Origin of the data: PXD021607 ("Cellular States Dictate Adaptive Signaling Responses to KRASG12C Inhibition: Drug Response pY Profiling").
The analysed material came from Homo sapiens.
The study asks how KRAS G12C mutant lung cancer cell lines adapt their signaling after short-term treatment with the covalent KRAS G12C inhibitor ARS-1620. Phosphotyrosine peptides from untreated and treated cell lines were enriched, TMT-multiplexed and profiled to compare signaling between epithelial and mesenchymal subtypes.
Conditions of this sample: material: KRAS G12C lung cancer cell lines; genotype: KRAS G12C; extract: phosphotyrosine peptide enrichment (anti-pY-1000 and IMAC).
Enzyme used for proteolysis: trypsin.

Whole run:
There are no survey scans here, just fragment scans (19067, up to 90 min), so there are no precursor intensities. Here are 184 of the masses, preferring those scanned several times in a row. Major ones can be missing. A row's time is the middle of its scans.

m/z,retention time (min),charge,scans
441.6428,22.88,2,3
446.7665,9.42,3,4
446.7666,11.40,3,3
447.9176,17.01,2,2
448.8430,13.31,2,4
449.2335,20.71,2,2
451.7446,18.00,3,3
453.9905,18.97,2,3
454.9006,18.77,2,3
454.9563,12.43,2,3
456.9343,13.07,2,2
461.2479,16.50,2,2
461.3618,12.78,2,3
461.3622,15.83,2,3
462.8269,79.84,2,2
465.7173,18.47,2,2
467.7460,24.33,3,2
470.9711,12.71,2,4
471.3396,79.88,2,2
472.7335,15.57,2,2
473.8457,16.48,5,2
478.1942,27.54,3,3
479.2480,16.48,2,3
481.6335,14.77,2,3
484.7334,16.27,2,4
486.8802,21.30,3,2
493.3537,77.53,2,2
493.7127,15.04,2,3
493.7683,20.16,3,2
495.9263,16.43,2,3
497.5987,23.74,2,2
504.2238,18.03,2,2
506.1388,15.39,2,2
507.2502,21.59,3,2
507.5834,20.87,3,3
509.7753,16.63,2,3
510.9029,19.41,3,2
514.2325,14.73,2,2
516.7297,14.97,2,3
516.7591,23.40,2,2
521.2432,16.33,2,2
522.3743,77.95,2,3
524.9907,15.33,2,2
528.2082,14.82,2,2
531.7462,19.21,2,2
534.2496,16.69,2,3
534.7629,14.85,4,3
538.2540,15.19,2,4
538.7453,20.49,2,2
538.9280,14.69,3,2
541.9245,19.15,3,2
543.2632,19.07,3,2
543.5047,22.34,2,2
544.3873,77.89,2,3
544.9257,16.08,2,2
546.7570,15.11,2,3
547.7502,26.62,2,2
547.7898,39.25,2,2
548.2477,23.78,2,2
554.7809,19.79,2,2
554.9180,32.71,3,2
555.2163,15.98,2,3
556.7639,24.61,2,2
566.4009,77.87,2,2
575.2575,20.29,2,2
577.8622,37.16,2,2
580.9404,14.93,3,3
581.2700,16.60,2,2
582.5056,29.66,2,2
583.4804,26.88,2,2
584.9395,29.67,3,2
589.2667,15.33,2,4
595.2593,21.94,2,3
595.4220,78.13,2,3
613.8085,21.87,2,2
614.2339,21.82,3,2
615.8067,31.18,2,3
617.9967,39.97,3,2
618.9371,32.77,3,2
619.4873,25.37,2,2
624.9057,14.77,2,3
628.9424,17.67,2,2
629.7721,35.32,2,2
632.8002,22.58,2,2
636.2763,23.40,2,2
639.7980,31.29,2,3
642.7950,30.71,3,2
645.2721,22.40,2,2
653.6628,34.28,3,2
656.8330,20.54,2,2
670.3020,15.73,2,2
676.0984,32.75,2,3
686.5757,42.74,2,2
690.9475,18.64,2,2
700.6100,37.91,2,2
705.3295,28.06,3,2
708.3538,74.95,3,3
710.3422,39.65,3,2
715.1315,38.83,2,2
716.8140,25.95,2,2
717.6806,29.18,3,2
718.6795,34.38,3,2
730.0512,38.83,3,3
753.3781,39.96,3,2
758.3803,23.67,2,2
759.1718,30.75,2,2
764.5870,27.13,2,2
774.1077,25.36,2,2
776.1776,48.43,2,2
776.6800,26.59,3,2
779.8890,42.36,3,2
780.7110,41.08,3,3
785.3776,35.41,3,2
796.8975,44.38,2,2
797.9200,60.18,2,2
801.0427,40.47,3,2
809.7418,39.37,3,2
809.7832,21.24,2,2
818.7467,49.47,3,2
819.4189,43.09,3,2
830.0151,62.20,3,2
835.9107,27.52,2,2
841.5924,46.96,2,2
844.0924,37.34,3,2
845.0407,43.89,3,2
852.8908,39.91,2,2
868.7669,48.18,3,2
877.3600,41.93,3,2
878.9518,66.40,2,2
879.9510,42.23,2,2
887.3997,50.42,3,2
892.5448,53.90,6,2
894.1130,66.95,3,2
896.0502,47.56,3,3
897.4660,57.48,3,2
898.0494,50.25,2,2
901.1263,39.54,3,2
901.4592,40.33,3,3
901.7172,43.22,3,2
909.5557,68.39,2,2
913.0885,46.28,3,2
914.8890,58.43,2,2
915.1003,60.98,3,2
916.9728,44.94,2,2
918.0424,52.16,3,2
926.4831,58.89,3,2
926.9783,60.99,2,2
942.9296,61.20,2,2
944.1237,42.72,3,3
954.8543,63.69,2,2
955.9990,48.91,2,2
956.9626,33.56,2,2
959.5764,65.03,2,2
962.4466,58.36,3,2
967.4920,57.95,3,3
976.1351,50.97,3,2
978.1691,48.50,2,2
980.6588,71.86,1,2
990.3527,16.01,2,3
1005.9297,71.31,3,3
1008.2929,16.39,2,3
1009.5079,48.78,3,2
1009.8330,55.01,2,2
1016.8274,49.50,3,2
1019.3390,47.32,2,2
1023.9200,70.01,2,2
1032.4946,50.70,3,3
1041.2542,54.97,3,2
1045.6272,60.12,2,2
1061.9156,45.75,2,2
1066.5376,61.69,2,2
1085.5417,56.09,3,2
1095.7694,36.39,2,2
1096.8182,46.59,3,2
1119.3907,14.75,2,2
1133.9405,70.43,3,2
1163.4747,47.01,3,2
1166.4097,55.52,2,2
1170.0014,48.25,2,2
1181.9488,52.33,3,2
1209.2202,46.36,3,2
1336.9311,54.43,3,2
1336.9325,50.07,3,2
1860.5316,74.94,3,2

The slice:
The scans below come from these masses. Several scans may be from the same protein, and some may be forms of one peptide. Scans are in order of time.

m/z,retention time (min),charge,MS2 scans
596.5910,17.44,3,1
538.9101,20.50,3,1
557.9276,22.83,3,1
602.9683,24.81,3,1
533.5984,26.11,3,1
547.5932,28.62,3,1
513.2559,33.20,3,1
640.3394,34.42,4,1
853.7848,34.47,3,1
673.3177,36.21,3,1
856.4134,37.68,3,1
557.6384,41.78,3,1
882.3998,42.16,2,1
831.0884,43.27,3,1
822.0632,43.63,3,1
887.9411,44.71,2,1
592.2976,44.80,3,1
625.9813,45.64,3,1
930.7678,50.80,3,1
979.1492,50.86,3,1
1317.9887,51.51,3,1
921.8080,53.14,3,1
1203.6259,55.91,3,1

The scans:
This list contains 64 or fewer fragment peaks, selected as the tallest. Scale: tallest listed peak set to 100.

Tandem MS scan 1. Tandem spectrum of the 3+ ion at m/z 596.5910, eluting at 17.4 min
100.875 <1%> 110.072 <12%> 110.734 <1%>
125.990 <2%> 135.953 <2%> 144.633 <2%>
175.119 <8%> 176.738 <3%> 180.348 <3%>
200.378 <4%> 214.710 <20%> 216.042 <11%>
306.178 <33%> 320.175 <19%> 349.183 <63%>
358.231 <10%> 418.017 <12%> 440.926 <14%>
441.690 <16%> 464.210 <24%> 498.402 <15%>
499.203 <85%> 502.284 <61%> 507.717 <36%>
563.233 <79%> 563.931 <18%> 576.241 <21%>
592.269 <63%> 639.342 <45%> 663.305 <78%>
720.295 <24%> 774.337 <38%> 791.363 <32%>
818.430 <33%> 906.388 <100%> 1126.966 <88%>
Assigned peaks: y1 +R at 175.119 | y3 +SS at 349.183 | y4 +D at 464.210 | y5 +Q at 592.269 | y6 +A at 663.305 | y7 +Q at 791.363 | y8 +D at 906.388 | b1 +(tmt)-Q at 358.231 | b3 +GS at 502.284 | b4 +H at 639.342 | b4 2+ at 320.175 | b5 2+ +Y(ph) at 441.690 | b6 2+ +D at 499.203 | b7 2+ +Q at 563.233 | b10 2+ +AQD at 720.295 | y7-NH3 at 774.337 | parent-H3PO4 3+ at 563.931 | imm. H at 110.072 | imm. Y(ph) at 216.042
Putative IDs:
* (tmt)-QGSHY(ph)DQAQDSSR [very strong, 99%]
Source protein: Filaggrin (FLG, P20930), a common contaminant

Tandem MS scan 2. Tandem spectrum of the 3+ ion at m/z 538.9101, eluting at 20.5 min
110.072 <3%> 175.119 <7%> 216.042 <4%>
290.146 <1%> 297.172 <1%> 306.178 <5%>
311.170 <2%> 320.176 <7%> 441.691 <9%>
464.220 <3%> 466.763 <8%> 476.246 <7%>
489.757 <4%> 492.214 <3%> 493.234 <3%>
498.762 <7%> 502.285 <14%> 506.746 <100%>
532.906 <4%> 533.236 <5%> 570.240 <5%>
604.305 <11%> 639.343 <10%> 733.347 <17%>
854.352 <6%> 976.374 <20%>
Assigned peaks: y1 +R at 175.119 | y2 +D at 290.146 | y4 +SV at 476.246 | y5 +Q at 604.305 | y6 +E at 733.347 | y7 +Y(ph) at 976.374 | b3 +(tmt)-QGS at 502.285 | b4 +H at 639.343 | b4 2+ at 320.176 | b5 2+ +Y(ph) at 441.691 | b7 2+ +EQ at 570.240 | b4-H2O 2+ at 311.170 | parent-H2O 3+ at 532.906 | parent-NH3 3+ at 533.236 | imm. H at 110.072 | imm. Y(ph) at 216.042
Putative IDs:
* (tmt)-QGSHY(ph)EQSVDR [very strong, 99%]
Source protein: Filaggrin (FLG, P20930), a common contaminant

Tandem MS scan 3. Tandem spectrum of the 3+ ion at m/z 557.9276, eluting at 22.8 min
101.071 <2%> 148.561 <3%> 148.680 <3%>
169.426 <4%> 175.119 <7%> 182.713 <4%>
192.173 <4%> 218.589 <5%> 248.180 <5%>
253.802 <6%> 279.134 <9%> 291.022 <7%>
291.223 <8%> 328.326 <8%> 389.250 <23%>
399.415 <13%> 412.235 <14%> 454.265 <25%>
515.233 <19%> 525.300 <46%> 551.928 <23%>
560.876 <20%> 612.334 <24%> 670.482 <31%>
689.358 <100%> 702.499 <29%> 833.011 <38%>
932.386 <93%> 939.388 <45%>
Assigned peaks: y1 +R at 175.119 | y3 +TI at 389.250 | y6 +GQD at 689.358 | y7 +Y(ph) at 932.386 | b2 +(tmt)-HS at 454.265 | b3 +A at 525.300 | b4 +S at 612.334 | parent-H2O 3+ at 551.928 | imm. Q at 101.071
Putative IDs:
* (tmt)-HSASQY(ph)GQDTIR [very strong, 99%]
Source protein: Filaggrin (FLG, P20930), a common contaminant

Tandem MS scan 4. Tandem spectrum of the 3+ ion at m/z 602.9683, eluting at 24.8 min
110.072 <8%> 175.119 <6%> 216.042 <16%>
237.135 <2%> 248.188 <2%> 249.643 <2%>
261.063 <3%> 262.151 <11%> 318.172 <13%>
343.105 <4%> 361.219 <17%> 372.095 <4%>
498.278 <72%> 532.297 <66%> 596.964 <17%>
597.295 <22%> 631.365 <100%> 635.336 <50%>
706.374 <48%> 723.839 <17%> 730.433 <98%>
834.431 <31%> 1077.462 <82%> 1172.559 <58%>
Assigned peaks: y1 +R at 175.119 | y2 +S at 262.151 | y3 +V at 361.219 | y4 +H at 498.278 | y4 2+ at 249.643 | y5 +H at 635.336 | y5 2+ at 318.172 | y6 +A at 706.374 | y7 +Q at 834.431 | y8 +Y(ph) at 1077.462 | b3 +(tmt)-STN at 532.297 | b4 +V at 631.365 | b5 +V at 730.433 | b8 +Y(ph)QA at 1172.559 | b10 2+ +HH at 723.839 | parent-H2O 3+ at 596.964 | parent-NH3 3+ at 597.295 | internal HV at 237.135 | internal VY(ph) at 343.105 | internal Y(ph)Q at 372.095 | imm. H at 110.072 | imm. Y(ph) at 216.042
Putative IDs:
* (tmt)-STNVVY(ph)QAHHVSR [very strong, 99%]
Source protein: Bifunctional 3'-phosphoadenosine 5'-phosphosulfate synthase 2 (PAPSS2, O95340)

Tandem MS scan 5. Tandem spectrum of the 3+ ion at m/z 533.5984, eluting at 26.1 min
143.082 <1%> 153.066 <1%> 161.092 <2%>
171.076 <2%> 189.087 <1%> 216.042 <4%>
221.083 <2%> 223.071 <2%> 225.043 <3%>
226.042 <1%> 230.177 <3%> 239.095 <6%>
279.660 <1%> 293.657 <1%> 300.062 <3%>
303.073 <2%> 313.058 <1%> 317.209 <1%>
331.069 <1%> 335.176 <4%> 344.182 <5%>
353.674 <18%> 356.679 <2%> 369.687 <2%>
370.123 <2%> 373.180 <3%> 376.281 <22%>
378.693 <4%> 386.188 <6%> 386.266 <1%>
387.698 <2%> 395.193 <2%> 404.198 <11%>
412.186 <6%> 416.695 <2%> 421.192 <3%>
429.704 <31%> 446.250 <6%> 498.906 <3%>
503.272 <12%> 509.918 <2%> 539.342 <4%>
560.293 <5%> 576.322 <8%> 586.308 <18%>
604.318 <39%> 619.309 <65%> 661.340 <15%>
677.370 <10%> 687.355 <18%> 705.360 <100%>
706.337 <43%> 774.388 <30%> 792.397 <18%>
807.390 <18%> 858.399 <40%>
Assigned peaks: y1 +K(tmt) at 376.281 | y2 +Y(ph) at 619.309 | y3 +S at 706.337 | y3 2+ at 353.674 | y4 +T at 807.390 | y4 2+ at 404.198 | b1 +(tmt)-S at 317.209 | b2 +E at 446.250 | b3 +G at 503.272 | b4 +T at 604.318 | b5 +T at 705.360 | b6 +S at 792.397 | y4-H2O 2+ at 395.193 | b4-H2O at 586.308 | b5-H2O at 687.355 | b6-H2O at 774.388 | a4 at 576.322 | a5 at 677.370 | internal TS-CO at 161.092 | internal TS-H2O at 171.076 | internal TS at 189.087 | internal SY(ph)-CO at 303.073 | internal SY(ph)-H2O at 313.058 | internal SY(ph) at 331.069 | imm. Y(ph) at 216.042
Putative IDs:
* (tmt)-SEGTTSTSY(ph)K(tmt) [very strong, 99%]
Source protein: Palmitoyltransferase ZDHHC5 (ZDHHC5, Q9C0B5)

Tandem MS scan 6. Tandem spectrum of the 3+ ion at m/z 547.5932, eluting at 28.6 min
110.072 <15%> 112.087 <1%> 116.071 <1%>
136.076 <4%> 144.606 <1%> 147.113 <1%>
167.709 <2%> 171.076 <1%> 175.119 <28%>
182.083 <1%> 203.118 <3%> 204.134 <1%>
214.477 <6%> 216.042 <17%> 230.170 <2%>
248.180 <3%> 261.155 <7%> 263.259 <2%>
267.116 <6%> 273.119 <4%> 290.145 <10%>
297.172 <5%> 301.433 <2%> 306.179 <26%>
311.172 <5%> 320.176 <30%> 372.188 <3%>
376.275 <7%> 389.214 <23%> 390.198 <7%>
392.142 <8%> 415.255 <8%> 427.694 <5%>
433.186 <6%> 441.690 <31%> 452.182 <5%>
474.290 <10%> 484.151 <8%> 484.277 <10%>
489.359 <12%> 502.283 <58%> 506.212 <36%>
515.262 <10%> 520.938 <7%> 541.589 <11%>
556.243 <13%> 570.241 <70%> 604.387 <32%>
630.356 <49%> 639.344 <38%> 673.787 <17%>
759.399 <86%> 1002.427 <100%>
Assigned peaks: y1 +R at 175.119 | y2 +D at 290.145 | y3 +V at 389.214 | y5 +QL at 630.356 | y6 +E at 759.399 | y7 +Y(ph) at 1002.427 | b2 +(tmt)-QG at 415.255 | b3 +S at 502.283 | b4 +H at 639.344 | b4 2+ at 320.176 | b5 2+ +Y(ph) at 441.690 | b6 2+ +E at 506.212 | b7 2+ +Q at 570.241 | y2-NH3 at 273.119 | y3-NH3 at 372.188 | b3-H2O at 484.277 | b4-H2O 2+ at 311.172 | a3 at 474.290 | parent-H2O 3+ at 541.589 | imm. H at 110.072 | imm. R-NH3 at 112.087 | imm. Y at 136.076 | imm. Y(ph) at 216.042 | tag ion at 230.170
Putative IDs:
* (tmt)-QGSHY(ph)EQLVDR [very strong, 99%]
Source protein: Filaggrin (FLG, P20930), a common contaminant

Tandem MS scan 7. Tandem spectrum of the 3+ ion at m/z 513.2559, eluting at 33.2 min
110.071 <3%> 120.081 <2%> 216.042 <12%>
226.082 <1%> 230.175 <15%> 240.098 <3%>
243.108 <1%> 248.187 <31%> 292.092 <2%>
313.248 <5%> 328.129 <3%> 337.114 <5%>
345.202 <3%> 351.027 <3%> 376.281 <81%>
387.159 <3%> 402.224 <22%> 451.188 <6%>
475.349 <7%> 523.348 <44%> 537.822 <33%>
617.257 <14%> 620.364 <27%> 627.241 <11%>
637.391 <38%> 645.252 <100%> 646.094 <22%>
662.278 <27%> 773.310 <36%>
Assigned peaks: y1 +K(tmt) at 376.281 | y2 +F at 523.348 | y3 +N at 637.391 | b1 +(tmt)-D at 345.202 | b2 +G at 402.224 | b3 +Y(ph) at 645.252 | b4 +Q at 773.310 | y3-NH3 at 620.364 | b3-H2O at 627.241 | a3 at 617.257 | internal QN at 243.108 | imm. F at 120.081 | imm. Y(ph) at 216.042
Putative IDs:
* (tmt)-DGY(ph)QQNFK(tmt) [very strong, 99%]
Source protein: Caprin-1 (CAPRIN1, Q14444)

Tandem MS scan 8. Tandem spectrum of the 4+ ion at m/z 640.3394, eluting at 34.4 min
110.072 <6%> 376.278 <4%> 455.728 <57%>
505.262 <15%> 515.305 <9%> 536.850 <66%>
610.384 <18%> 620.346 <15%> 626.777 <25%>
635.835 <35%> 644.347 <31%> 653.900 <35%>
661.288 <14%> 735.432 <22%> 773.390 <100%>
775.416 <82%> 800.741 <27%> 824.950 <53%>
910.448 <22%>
Assigned peaks: y1 +K(tmt) at 376.278 | y5 2+ at 536.850 | y6 2+ +F at 610.384 | y7 2+ +S at 653.900 | y8 2+ +Y(ph) at 775.416 | y9 2+ +V at 824.950 | b3 +(tmt)-VGE at 515.305 | b4 +E at 644.347 | b5 +E at 773.390 | b6 +H at 910.448 | b6 2+ at 455.728 | b7 2+ +V at 505.262 | b8 2+ +Y(ph) at 626.777 | b9-H2O 2+ at 661.288 | parent-H2O 4+ at 635.835 | imm. H at 110.072
Putative IDs:
* (tmt)-VGEEEHVY(ph)SFPNK(tmt)QK(tmt) [very strong, 99%]
Source protein: Paxillin (PXN, P49023)

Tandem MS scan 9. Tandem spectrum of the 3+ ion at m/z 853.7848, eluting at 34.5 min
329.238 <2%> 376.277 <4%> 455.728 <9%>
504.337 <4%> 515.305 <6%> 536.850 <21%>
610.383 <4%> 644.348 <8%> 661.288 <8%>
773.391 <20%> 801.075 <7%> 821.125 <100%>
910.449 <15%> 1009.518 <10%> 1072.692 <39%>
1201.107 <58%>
Assigned peaks: y1 +K(tmt) at 376.277 | y2 +Q at 504.337 | y5 +PNK(tmt) at 1072.692 | y5 2+ at 536.850 | y6 2+ +F at 610.383 | b1 +(tmt)-V at 329.238 | b3 +GE at 515.305 | b4 +E at 644.348 | b5 +E at 773.391 | b6 +H at 910.449 | b6 2+ at 455.728 | b7 +V at 1009.518 | b9-H2O 2+ at 661.288
Putative IDs:
* (tmt)-VGEEEHVY(ph)SFPNK(tmt)QK(tmt) picked at isotope +1 [weak, 60%]
* (tmt)-VGEEEHVYS(ph)FPNK(tmt)QK(tmt) picked at isotope +1 [weak, 40%]
Source protein: Paxillin (PXN, P49023)

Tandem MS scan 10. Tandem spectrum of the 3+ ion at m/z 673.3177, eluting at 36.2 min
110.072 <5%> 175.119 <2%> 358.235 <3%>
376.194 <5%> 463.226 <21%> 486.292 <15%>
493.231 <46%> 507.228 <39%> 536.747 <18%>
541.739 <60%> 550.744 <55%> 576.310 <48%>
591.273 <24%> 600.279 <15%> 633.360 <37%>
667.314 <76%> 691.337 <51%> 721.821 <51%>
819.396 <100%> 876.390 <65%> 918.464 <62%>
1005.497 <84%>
Assigned peaks: y1 +R at 175.119 | y4 +GGS at 376.194 | y5 +S at 463.226 | y6 +L at 576.310 | y7 +D at 691.337 | y8 +Q at 819.396 | y9 +V at 918.464 | y10 +S at 1005.497 | b1 +(tmt)-Q at 358.235 | b2 +Q at 486.292 | b3 +F at 633.360 | b4 +Y(ph) at 876.390 | b5 2+ +H at 507.228 | b6 2+ +S at 550.744 | b7 2+ +V at 600.279 | b9 2+ +QD at 721.821 | b6-H2O 2+ at 541.739 | b7-H2O 2+ at 591.273 | parent-H2O 3+ at 667.314 | imm. H at 110.072
Putative IDs:
* (tmt)-QQFY(ph)HSVQDLSGGSR [very strong, 99%]
Source protein: Serine/threonine-protein kinase A-Raf (ARAF, P10398)

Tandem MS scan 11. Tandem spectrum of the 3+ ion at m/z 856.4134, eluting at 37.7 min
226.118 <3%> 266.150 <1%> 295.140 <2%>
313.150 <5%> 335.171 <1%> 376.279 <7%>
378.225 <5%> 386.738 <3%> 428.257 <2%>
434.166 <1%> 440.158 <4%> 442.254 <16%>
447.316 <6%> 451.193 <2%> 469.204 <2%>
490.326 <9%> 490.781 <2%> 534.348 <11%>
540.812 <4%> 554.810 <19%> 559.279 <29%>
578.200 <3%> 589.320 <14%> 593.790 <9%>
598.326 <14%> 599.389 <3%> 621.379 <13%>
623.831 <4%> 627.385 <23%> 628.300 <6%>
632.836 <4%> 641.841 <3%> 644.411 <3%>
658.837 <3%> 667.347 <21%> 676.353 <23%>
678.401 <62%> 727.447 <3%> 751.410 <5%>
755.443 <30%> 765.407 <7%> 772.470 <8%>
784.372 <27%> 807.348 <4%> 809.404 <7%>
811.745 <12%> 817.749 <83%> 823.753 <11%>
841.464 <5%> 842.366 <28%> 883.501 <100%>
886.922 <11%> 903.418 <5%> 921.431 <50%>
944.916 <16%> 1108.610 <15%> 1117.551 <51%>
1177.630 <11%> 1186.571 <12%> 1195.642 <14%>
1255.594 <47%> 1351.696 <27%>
Assigned peaks: y1 +K(tmt) at 376.279 | y2 +A at 447.316 | y3 +S at 534.348 | y4 +S at 621.379 | y5 +G at 678.401 | y6 +Y(ph) at 921.431 | y8 +PV at 1117.551 | y8 2+ at 559.279 | y13 2+ at 842.366 | b2 +(tmt)-FI at 490.326 | b3 +H at 627.385 | b4 +Q at 755.443 | b4 2+ at 378.225 | b5 +Q at 883.501 | b5 2+ at 442.254 | b6 2+ +P at 490.781 | b7 +Q at 1108.610 | b7 2+ at 554.810 | b8 +S at 1195.642 | b8 2+ at 598.326 | b9 2+ +S at 641.841 | b13 2+ at 944.916 | y6-H2O at 903.418 | y9-H3PO4 at 1186.571 | y9-H3PO4 2+ at 593.790 | b8-H2O at 1177.630 | b8-H2O 2+ at 589.320 | b9-H2O 2+ at 632.836 | b10-H3PO4 at 1351.696 | b10-H3PO4 2+ at 676.353 | a3 at 599.389 | a4 at 727.447 | internal QP at 226.118 | internal PQS-H2O at 295.140 | internal PQS at 313.150 | internal PVY(ph) at 440.158
Putative IDs:
* (tmt)-FIHQQPQSSS(ph)PVY(ph)GSSAK(tmt) picked at isotope +1 [strong, 95%]
Source protein: Paxillin (PXN, P49023)

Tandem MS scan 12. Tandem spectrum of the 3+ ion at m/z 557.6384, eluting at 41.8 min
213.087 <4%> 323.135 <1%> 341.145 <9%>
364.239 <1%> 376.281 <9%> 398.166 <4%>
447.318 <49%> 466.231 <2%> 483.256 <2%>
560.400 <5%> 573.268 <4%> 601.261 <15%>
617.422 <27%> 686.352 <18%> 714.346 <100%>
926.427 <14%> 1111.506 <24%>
Assigned peaks: y1 +K(tmt) at 376.281 | y2 +A at 447.318 | y3 +I at 560.400 | y4 +G at 617.422 | b3 +(tmt)-Y(ph)GA at 601.261 | b4 +L at 714.346 | b6 +PD at 926.427 | b8 +QG at 1111.506 | a3 at 573.268 | a4 at 686.352 | internal PD at 213.087 | internal PDQ at 341.145 | internal PDQG at 398.166
Putative IDs:
* (tmt)-Y(ph)GALPDQGIAK(tmt) [very strong, 99%]
Source protein: Immunoglobulin-binding protein 1 (IGBP1, P78318)

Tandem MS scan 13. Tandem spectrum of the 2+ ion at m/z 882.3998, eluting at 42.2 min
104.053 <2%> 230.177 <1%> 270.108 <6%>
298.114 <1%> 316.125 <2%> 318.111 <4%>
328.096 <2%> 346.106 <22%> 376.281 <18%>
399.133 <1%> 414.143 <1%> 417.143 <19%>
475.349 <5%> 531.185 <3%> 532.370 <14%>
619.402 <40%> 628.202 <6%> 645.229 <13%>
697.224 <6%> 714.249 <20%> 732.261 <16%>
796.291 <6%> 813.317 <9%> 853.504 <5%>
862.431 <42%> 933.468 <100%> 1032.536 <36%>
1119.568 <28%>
Assigned peaks: y1 +K(tmt) at 376.281 | y2 +V at 475.349 | y3 +G at 532.370 | y4 +S at 619.402 | y5 +Y(ph) at 862.431 | y6 +A at 933.468 | y7 +V at 1032.536 | y8 +S at 1119.568 | b3 +(ac)-GDM at 346.106 | b4 +A at 417.143 | b5 +N at 531.185 | b6 +N at 645.229 | b7 +S at 732.261 | b3-H2O at 328.096 | b4-H2O at 399.133 | b6-NH3 at 628.202 | b7-H2O at 714.249 | b8-H2O at 813.317 | a3 at 318.111 | internal NNS-H2O at 298.114 | internal NNS at 316.125 | internal VAY(ph) at 414.143 | imm. M at 104.053
Putative IDs:
* (ac)-GDMANNSVAY(ph)SGVK(tmt) [very strong, 99%]
Source protein: Plasma membrane calcium-transporting ATPase 1 (ATP2B1, P20020)

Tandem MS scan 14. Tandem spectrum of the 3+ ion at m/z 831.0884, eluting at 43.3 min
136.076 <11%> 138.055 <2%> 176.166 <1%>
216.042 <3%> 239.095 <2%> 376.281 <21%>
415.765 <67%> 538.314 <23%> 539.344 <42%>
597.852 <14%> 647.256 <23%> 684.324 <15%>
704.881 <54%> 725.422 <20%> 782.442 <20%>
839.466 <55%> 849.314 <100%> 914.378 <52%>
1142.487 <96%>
Assigned peaks: y1 +K(tmt) at 376.281 | y2 +Y at 539.344 | y3 +W at 725.422 | y4 +G at 782.442 | y5 +G at 839.466 | b3 2+ +(tmt)-QK(tmt)D at 415.765 | b6 2+ +GTS at 538.314 | b9 2+ +FGE at 704.881 | imm. Y at 136.076 | imm. Y(ph) at 216.042
Putative IDs:
* (tmt)-QK(tmt)DGTSFGEY(ph)GGWYK(tmt) picked at isotope +1 [very strong, 98%]
Source protein: Kinesin light chain 1 (KLC1, Q07866)

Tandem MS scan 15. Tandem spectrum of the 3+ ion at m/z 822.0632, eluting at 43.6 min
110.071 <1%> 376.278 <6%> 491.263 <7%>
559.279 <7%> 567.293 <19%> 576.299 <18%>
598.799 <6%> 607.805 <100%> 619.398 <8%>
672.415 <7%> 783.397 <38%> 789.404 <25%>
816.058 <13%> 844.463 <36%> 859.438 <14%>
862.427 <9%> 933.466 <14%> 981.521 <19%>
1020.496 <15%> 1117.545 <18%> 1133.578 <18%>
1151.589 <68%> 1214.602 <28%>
Assigned peaks: y1 +K(tmt) at 376.278 | y4 +GSV at 619.398 | y5 +Y(ph) at 862.427 | y6 +A at 933.466 | y7 +S at 1020.496 | y8 +P at 1117.545 | y8 2+ at 559.279 | y9 +P at 1214.602 | y9 2+ at 607.805 | b4 at 672.415 | b6 +GD at 844.463 | b7 +H at 981.521 | b7 2+ at 491.263 | y9-H2O 2+ at 598.799 | b9-H3PO4 at 1151.589 | b9-H3PO4 2+ at 576.299 | imm. H at 110.071
Putative IDs:
* (tmt)-LSLEGDHST(ph)PPSAY(ph)GSVK(tmt) picked at isotope +1 [moderate, 75%]
* (tmt)-LSLEGDHS(ph)TPPSAY(ph)GSVK(tmt) picked at isotope +1 [very weak, 25%]
Source protein: Annexin A2 (ANXA2, P07355) (or a close relative)

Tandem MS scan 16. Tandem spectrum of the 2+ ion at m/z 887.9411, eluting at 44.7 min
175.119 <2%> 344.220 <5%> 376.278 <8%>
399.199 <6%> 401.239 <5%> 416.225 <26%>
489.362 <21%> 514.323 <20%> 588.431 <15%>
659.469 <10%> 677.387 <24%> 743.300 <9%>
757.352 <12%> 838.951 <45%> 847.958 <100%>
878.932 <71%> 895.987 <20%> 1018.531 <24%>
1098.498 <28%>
Assigned peaks: y1 +R at 175.119 | y4 +PGS at 416.225 | y10 at 1098.498 | b1 +(tmt)-N at 344.220 | b2 +G at 401.239 | b3 +L at 514.323 | b4 +Y at 677.387 | y4-NH3 at 399.199 | parent-H3PO4 2+ at 838.951 | parent-H2O 2+ at 878.932
Putative IDs:
* (tmt)-NGLYPAY(ph)TGLPGSR [moderate, 65%]
* (tmt)-NGLY(ph)PAYTGLPGSR [very weak, 20%]
Source protein: Protein HEG homolog 1 (HEG1, Q9ULI3)

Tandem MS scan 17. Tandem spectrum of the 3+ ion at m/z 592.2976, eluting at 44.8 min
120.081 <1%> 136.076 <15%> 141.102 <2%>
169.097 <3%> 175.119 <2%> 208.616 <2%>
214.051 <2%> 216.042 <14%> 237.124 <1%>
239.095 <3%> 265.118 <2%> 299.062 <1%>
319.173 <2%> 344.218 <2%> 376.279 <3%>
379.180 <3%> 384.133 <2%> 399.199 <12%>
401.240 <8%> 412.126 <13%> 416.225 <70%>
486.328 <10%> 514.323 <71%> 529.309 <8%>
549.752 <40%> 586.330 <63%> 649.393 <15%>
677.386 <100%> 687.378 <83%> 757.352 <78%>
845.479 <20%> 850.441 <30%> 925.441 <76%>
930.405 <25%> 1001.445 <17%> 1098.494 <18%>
Assigned peaks: y1 +R at 175.119 | y3 +GS at 319.173 | y4 +P at 416.225 | y4 2+ at 208.616 | y5 +L at 529.309 | y6 +G at 586.330 | y7 +T at 687.378 | y8 +Y(ph) at 930.405 | y9 +A at 1001.445 | y10 +P at 1098.494 | y10 2+ at 549.752 | b3 +(tmt)-NGL at 514.323 | b4 +Y at 677.386 | b6 +PA at 845.479 | y4-NH3 at 399.199 | a3 at 486.328 | internal PA-CO at 141.102 | internal PA at 169.097 | internal PAY(ph) at 412.126 | imm. Y at 136.076 | imm. Y(ph) at 216.042
Putative IDs:
* (tmt)-NGLYPAY(ph)TGLPGSR [strong, 95%]
* (tmt)-NGLY(ph)PAYTGLPGSR [very weak, 5%]
Source protein: Protein HEG homolog 1 (HEG1, Q9ULI3)

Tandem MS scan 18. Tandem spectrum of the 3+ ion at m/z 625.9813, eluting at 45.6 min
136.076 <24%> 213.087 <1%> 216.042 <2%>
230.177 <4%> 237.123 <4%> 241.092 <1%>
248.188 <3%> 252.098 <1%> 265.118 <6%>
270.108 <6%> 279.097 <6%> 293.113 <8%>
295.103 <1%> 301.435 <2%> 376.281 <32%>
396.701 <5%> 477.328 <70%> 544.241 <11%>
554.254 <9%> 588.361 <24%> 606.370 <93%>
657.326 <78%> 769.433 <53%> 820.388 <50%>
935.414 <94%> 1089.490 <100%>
Assigned peaks: y1 +K(tmt) at 376.281 | y2 +T at 477.328 | y3 +E at 606.370 | y4 +Y at 769.433 | b2 +(tmt)-Y(ph)A at 544.241 | b3 +L at 657.326 | b4 +Y at 820.388 | b5 +D at 935.414 | y3-H2O at 588.361 | b7-H2O at 1089.490 | internal TY-CO at 237.123 | internal TY at 265.118 | internal YD at 279.097 | internal YE at 293.113 | imm. Y at 136.076 | imm. Y(ph) at 216.042
Putative IDs:
* (tmt)-Y(ph)ALYDATYETK(tmt) [very strong, 99%]
Source protein: Cofilin-1 (CFL1, P23528) (or a close relative)

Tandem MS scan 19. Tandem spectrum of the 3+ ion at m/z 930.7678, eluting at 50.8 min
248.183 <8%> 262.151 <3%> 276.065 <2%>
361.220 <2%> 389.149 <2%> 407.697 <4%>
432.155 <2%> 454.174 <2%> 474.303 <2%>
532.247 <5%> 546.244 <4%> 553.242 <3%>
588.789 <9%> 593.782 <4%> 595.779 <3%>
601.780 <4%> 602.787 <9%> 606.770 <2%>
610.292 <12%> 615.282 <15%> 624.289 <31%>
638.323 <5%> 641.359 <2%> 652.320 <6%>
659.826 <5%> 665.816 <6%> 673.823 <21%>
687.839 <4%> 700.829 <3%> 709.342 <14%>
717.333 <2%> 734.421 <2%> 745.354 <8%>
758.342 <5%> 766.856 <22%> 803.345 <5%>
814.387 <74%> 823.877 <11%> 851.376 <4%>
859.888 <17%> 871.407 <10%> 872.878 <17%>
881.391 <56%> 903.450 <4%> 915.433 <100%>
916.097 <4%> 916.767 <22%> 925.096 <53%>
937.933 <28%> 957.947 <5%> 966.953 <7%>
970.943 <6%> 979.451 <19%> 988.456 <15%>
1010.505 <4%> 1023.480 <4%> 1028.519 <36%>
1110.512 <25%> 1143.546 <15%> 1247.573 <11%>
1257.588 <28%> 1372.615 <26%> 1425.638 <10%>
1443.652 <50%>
Assigned peaks: -
Putative IDs: no confident match

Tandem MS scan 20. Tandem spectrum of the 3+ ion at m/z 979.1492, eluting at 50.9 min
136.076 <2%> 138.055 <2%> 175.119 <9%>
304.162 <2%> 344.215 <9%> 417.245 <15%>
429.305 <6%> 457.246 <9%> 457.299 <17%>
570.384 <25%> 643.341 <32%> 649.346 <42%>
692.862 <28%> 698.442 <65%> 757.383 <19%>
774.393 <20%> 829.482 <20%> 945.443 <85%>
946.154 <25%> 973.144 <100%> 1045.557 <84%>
Assigned peaks: y1 +R at 175.119 | y2 +E at 304.162 | y3 +L at 417.245 | y5 +PE at 643.341 | y6 +N at 757.383 | y7 2+ +R at 457.246 | y11 2+ at 649.346 | y12 2+ +S at 692.862 | y13 2+ +Y at 774.393 | y15 2+ +VY(ph) at 945.443 | b1 +(tmt)-N at 344.215 | b2 +L at 457.299 | b3 +L at 570.384 | b4 +Q at 698.442 | b5 +M at 829.482 | b7 +TD at 1045.557 | a2 at 429.305 | parent-H3PO4 3+ at 946.154 | parent-NH3 3+ at 973.144 | imm. Y at 136.076
Putative IDs:
* (tmt)-NLLQMTDVY(ph)YSPTSVRNPELER picked at isotope +1 [moderate, 80%]
* (tmt)-NLLQMTDVYY(ph)SPTSVRNPELER picked at isotope +1 [very weak, 15%]
Source protein: Protein HEG homolog 1 (HEG1, Q9ULI3)

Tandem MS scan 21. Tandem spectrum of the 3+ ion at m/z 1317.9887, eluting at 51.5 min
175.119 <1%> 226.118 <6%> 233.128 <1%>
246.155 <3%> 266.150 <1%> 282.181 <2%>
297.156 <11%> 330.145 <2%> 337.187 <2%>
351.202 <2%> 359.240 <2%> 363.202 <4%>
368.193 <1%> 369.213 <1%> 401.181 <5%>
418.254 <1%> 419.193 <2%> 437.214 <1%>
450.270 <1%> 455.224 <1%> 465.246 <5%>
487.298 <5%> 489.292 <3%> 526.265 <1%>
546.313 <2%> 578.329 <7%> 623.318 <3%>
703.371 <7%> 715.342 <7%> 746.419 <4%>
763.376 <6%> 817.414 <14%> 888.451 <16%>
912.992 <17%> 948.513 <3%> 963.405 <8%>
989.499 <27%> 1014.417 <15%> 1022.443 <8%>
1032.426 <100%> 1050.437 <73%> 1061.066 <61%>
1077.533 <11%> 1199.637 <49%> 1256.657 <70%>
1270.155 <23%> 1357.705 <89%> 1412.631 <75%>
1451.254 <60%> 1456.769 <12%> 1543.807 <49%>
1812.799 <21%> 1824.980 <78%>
Assigned peaks: y1 +R at 175.119 | y2 +A at 246.155 | y3 +I at 359.240 | y4 +Q at 487.298 | y6 +SE at 703.371 | y7 +N at 817.414 | y8 +A at 888.451 | y9 +T at 989.499 | y11 +PI at 1199.637 | y12 +G at 1256.657 | y13 +T at 1357.705 | y14 +V at 1456.769 | y15 +S at 1543.807 | y18 +PAL at 1824.980 | y18 2+ at 912.992 | y19 2+ +A at 948.513 | y21 2+ +PQ at 1061.066 | y25 2+ at 1270.155 | y29 2+ at 1451.254 | b2 +(tmt)-TS at 418.254 | b3 +A at 489.292 | b4 +G at 546.313 | b7 +SY(ph)S at 963.405 | b8 +S at 1050.437 | b12 at 1412.631 | b8-H2O at 1032.426 | b16-H2O at 1812.799 | a8 at 1022.443 | internal PQ at 226.118 | internal PPA at 266.150 | internal PAL at 282.181 | internal APQ at 297.156 | internal PPPA at 363.202 | internal APQA at 368.193 | internal PALS at 369.213 | internal APYS at 419.193 | internal PQAPA at 465.246 | internal PPAPY at 526.265 | internal PQAPAL at 578.329 | internal PPPAPY at 623.318
Putative IDs:
* (tmt)-TSAGSY(ph)SSPPPAPYSAPQAPALSVTGPITANSEQIAR picked at isotope +1 [strong, 90%]
* (tmt)-TSAGS(ph)YSSPPPAPYSAPQAPALSVTGPITANSEQIAR picked at isotope +1 [very weak, 5%]
Source protein: TOM1-like protein 2 (TOM1L2, Q6ZVM7)

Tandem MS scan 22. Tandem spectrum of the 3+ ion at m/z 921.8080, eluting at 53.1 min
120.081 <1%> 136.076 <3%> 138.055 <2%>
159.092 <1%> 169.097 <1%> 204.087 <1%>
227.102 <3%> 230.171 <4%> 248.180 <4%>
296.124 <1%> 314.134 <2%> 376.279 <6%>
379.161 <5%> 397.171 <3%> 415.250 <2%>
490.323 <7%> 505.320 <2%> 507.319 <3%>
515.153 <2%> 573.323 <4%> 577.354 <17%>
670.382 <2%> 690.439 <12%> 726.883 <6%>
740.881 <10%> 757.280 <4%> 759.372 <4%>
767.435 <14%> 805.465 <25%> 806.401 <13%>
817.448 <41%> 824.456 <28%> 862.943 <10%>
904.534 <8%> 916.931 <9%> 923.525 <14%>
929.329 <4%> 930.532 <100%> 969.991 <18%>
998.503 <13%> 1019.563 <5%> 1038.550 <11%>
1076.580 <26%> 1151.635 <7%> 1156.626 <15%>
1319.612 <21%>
Assigned peaks: y1 +K(tmt) at 376.279 | y2 +N at 490.323 | y3 +S at 577.354 | y4 +L at 690.439 | y5 +D at 805.465 | y6 +V at 904.534 | y7 +D at 1019.563 | y8 +G at 1076.580 | y9 +Y(ph) at 1319.612 | y14 2+ at 916.931 | b3 +(tmt)-QTN at 573.323 | b5 +LM at 817.448 | b6 +L at 930.532 | b8 +PE at 1156.626 | internal PE at 227.102 | internal PES-H2O at 296.124 | internal PES at 314.134 | internal VY(ph)GD at 515.153 | internal PESTVY(ph) at 757.280 | imm. Y at 136.076 | tag ion at 230.171
Putative IDs:
* (tmt)-QTNLMLPESTVY(ph)GDVDLSNK(tmt) picked at isotope +1 [moderate, 80%]
Source protein: Roundabout homolog 1 (ROBO1, Q9Y6N7), if the peptide is right

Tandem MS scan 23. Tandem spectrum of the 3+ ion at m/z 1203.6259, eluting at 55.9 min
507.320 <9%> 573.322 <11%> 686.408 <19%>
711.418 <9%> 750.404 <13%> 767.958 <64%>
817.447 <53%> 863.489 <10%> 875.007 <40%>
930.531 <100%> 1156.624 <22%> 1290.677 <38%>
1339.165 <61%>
Assigned peaks: y2 +MK(tmt) at 507.320 | y4 +NE at 750.404 | y5 +I at 863.489 | y8 2+ +SNK(tmt) at 711.418 | y9 2+ +L at 767.958 | y11 2+ +VD at 875.007 | y19 2+ at 1339.165 | b3 +(tmt)-QTN at 573.322 | b4 +L at 686.408 | b5 +M at 817.447 | b6 +L at 930.531 | b8 +PE at 1156.624
Putative IDs:
* (tmt)-QTNLMLPESTVY(ph)GDVDLSNK(tmt)INEMK(tmt) picked at isotope +2 [weak, 60%]
* (tmt)-QTNLMLPEST(ph)VYGDVDLSNK(tmt)INEMK(tmt) picked at isotope +2 [very weak, 15%]
* (tmt)-QTNLMLPES(ph)TVYGDVDLSNK(tmt)INEMK(tmt) picked at isotope +2 [very weak, 10%]
Source protein: Roundabout homolog 1 (ROBO1, Q9Y6N7)

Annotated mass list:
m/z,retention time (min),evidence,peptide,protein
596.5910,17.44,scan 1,(tmt)-QGSHY(ph)DQAQDSSR,"FLG, a contaminant"
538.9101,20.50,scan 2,(tmt)-QGSHY(ph)EQSVDR,"FLG, a contaminant"
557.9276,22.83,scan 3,(tmt)-HSASQY(ph)GQDTIR,"FLG, a contaminant"
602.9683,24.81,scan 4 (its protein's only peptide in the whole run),(tmt)-STNVVY(ph)QAHHVSR,PAPSS2 (rests on one peptide)
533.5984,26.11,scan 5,(tmt)-SEGTTSTSY(ph)K(tmt),ZDHHC5
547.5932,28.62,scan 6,(tmt)-QGSHY(ph)EQLVDR,"FLG, a contaminant"
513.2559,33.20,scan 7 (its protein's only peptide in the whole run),(tmt)-DGY(ph)QQNFK(tmt),CAPRIN1 (rests on one peptide)
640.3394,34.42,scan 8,(tmt)-VGEEEHVY(ph)SFPNK(tmt)QK(tmt),PXN
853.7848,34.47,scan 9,(tmt)-VGEEEHVY(ph)SFPNK(tmt)QK(tmt) picked at isotope +1 (site uncertain),PXN
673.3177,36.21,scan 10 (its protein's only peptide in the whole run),(tmt)-QQFY(ph)HSVQDLSGGSR,ARAF (rests on one peptide)
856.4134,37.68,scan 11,(tmt)-FIHQQPQSSS(ph)PVY(ph)GSSAK(tmt) picked at isotope +1,PXN
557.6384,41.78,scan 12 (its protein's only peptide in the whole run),(tmt)-Y(ph)GALPDQGIAK(tmt),IGBP1 (rests on one peptide)
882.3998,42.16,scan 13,(ac)-GDMANNSVAY(ph)SGVK(tmt),ATP2B1
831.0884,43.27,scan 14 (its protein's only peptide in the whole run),(tmt)-QK(tmt)DGTSFGEY(ph)GGWYK(tmt) picked at isotope +1,KLC1 (rests on one peptide)
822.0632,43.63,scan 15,(tmt)-LSLEGDHST(ph)PPSAY(ph)GSVK(tmt) picked at isotope +1 (site uncertain),ANXA2 (or a close relative)
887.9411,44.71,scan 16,(tmt)-NGLYPAY(ph)TGLPGSR (site uncertain),HEG1
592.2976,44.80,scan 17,(tmt)-NGLYPAY(ph)TGLPGSR (site uncertain),HEG1
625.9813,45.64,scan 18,(tmt)-Y(ph)ALYDATYETK(tmt),CFL1 (or a close relative)
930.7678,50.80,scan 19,not assigned,-
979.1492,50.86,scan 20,(tmt)-NLLQMTDVY(ph)YSPTSVRNPELER picked at isotope +1 (site uncertain),HEG1
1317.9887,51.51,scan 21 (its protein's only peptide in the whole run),(tmt)-TSAGSY(ph)SSPPPAPYSAPQAPALSVTGPITANSEQIAR picked at isotope +1 (site uncertain),TOM1L2 (rests on one peptide)
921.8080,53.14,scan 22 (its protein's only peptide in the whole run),(tmt)-QTNLMLPESTVY(ph)GDVDLSNK(tmt) picked at isotope +1 (uncertain),"ROBO1, if the peptide is right (rests on one peptide)"
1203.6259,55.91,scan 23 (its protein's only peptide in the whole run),(tmt)-QTNLMLPESTVY(ph)GDVDLSNK(tmt)INEMK(tmt) picked at isotope +2 (site uncertain),ROBO1 (rests on one peptide)

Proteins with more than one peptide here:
- Scans 1, 2, 3 and 6: 4 peptides of Filaggrin (FLG, P20930), a common contaminant. These scans cover residues 2115-2127, 2474-2484, 3100-3111 and 3446-3456 of its 4061 residues.
- Scans 8, 9 and 11: 2 peptides of Paxillin (PXN, P49023). These scans cover residues 76-93 and 111-125 of its 591 residues.
- Scans 16, 17 and 20: 2 peptides of Protein HEG homolog 1 (HEG1, Q9ULI3). These scans cover residues 1322-1357 of its 1381 residues.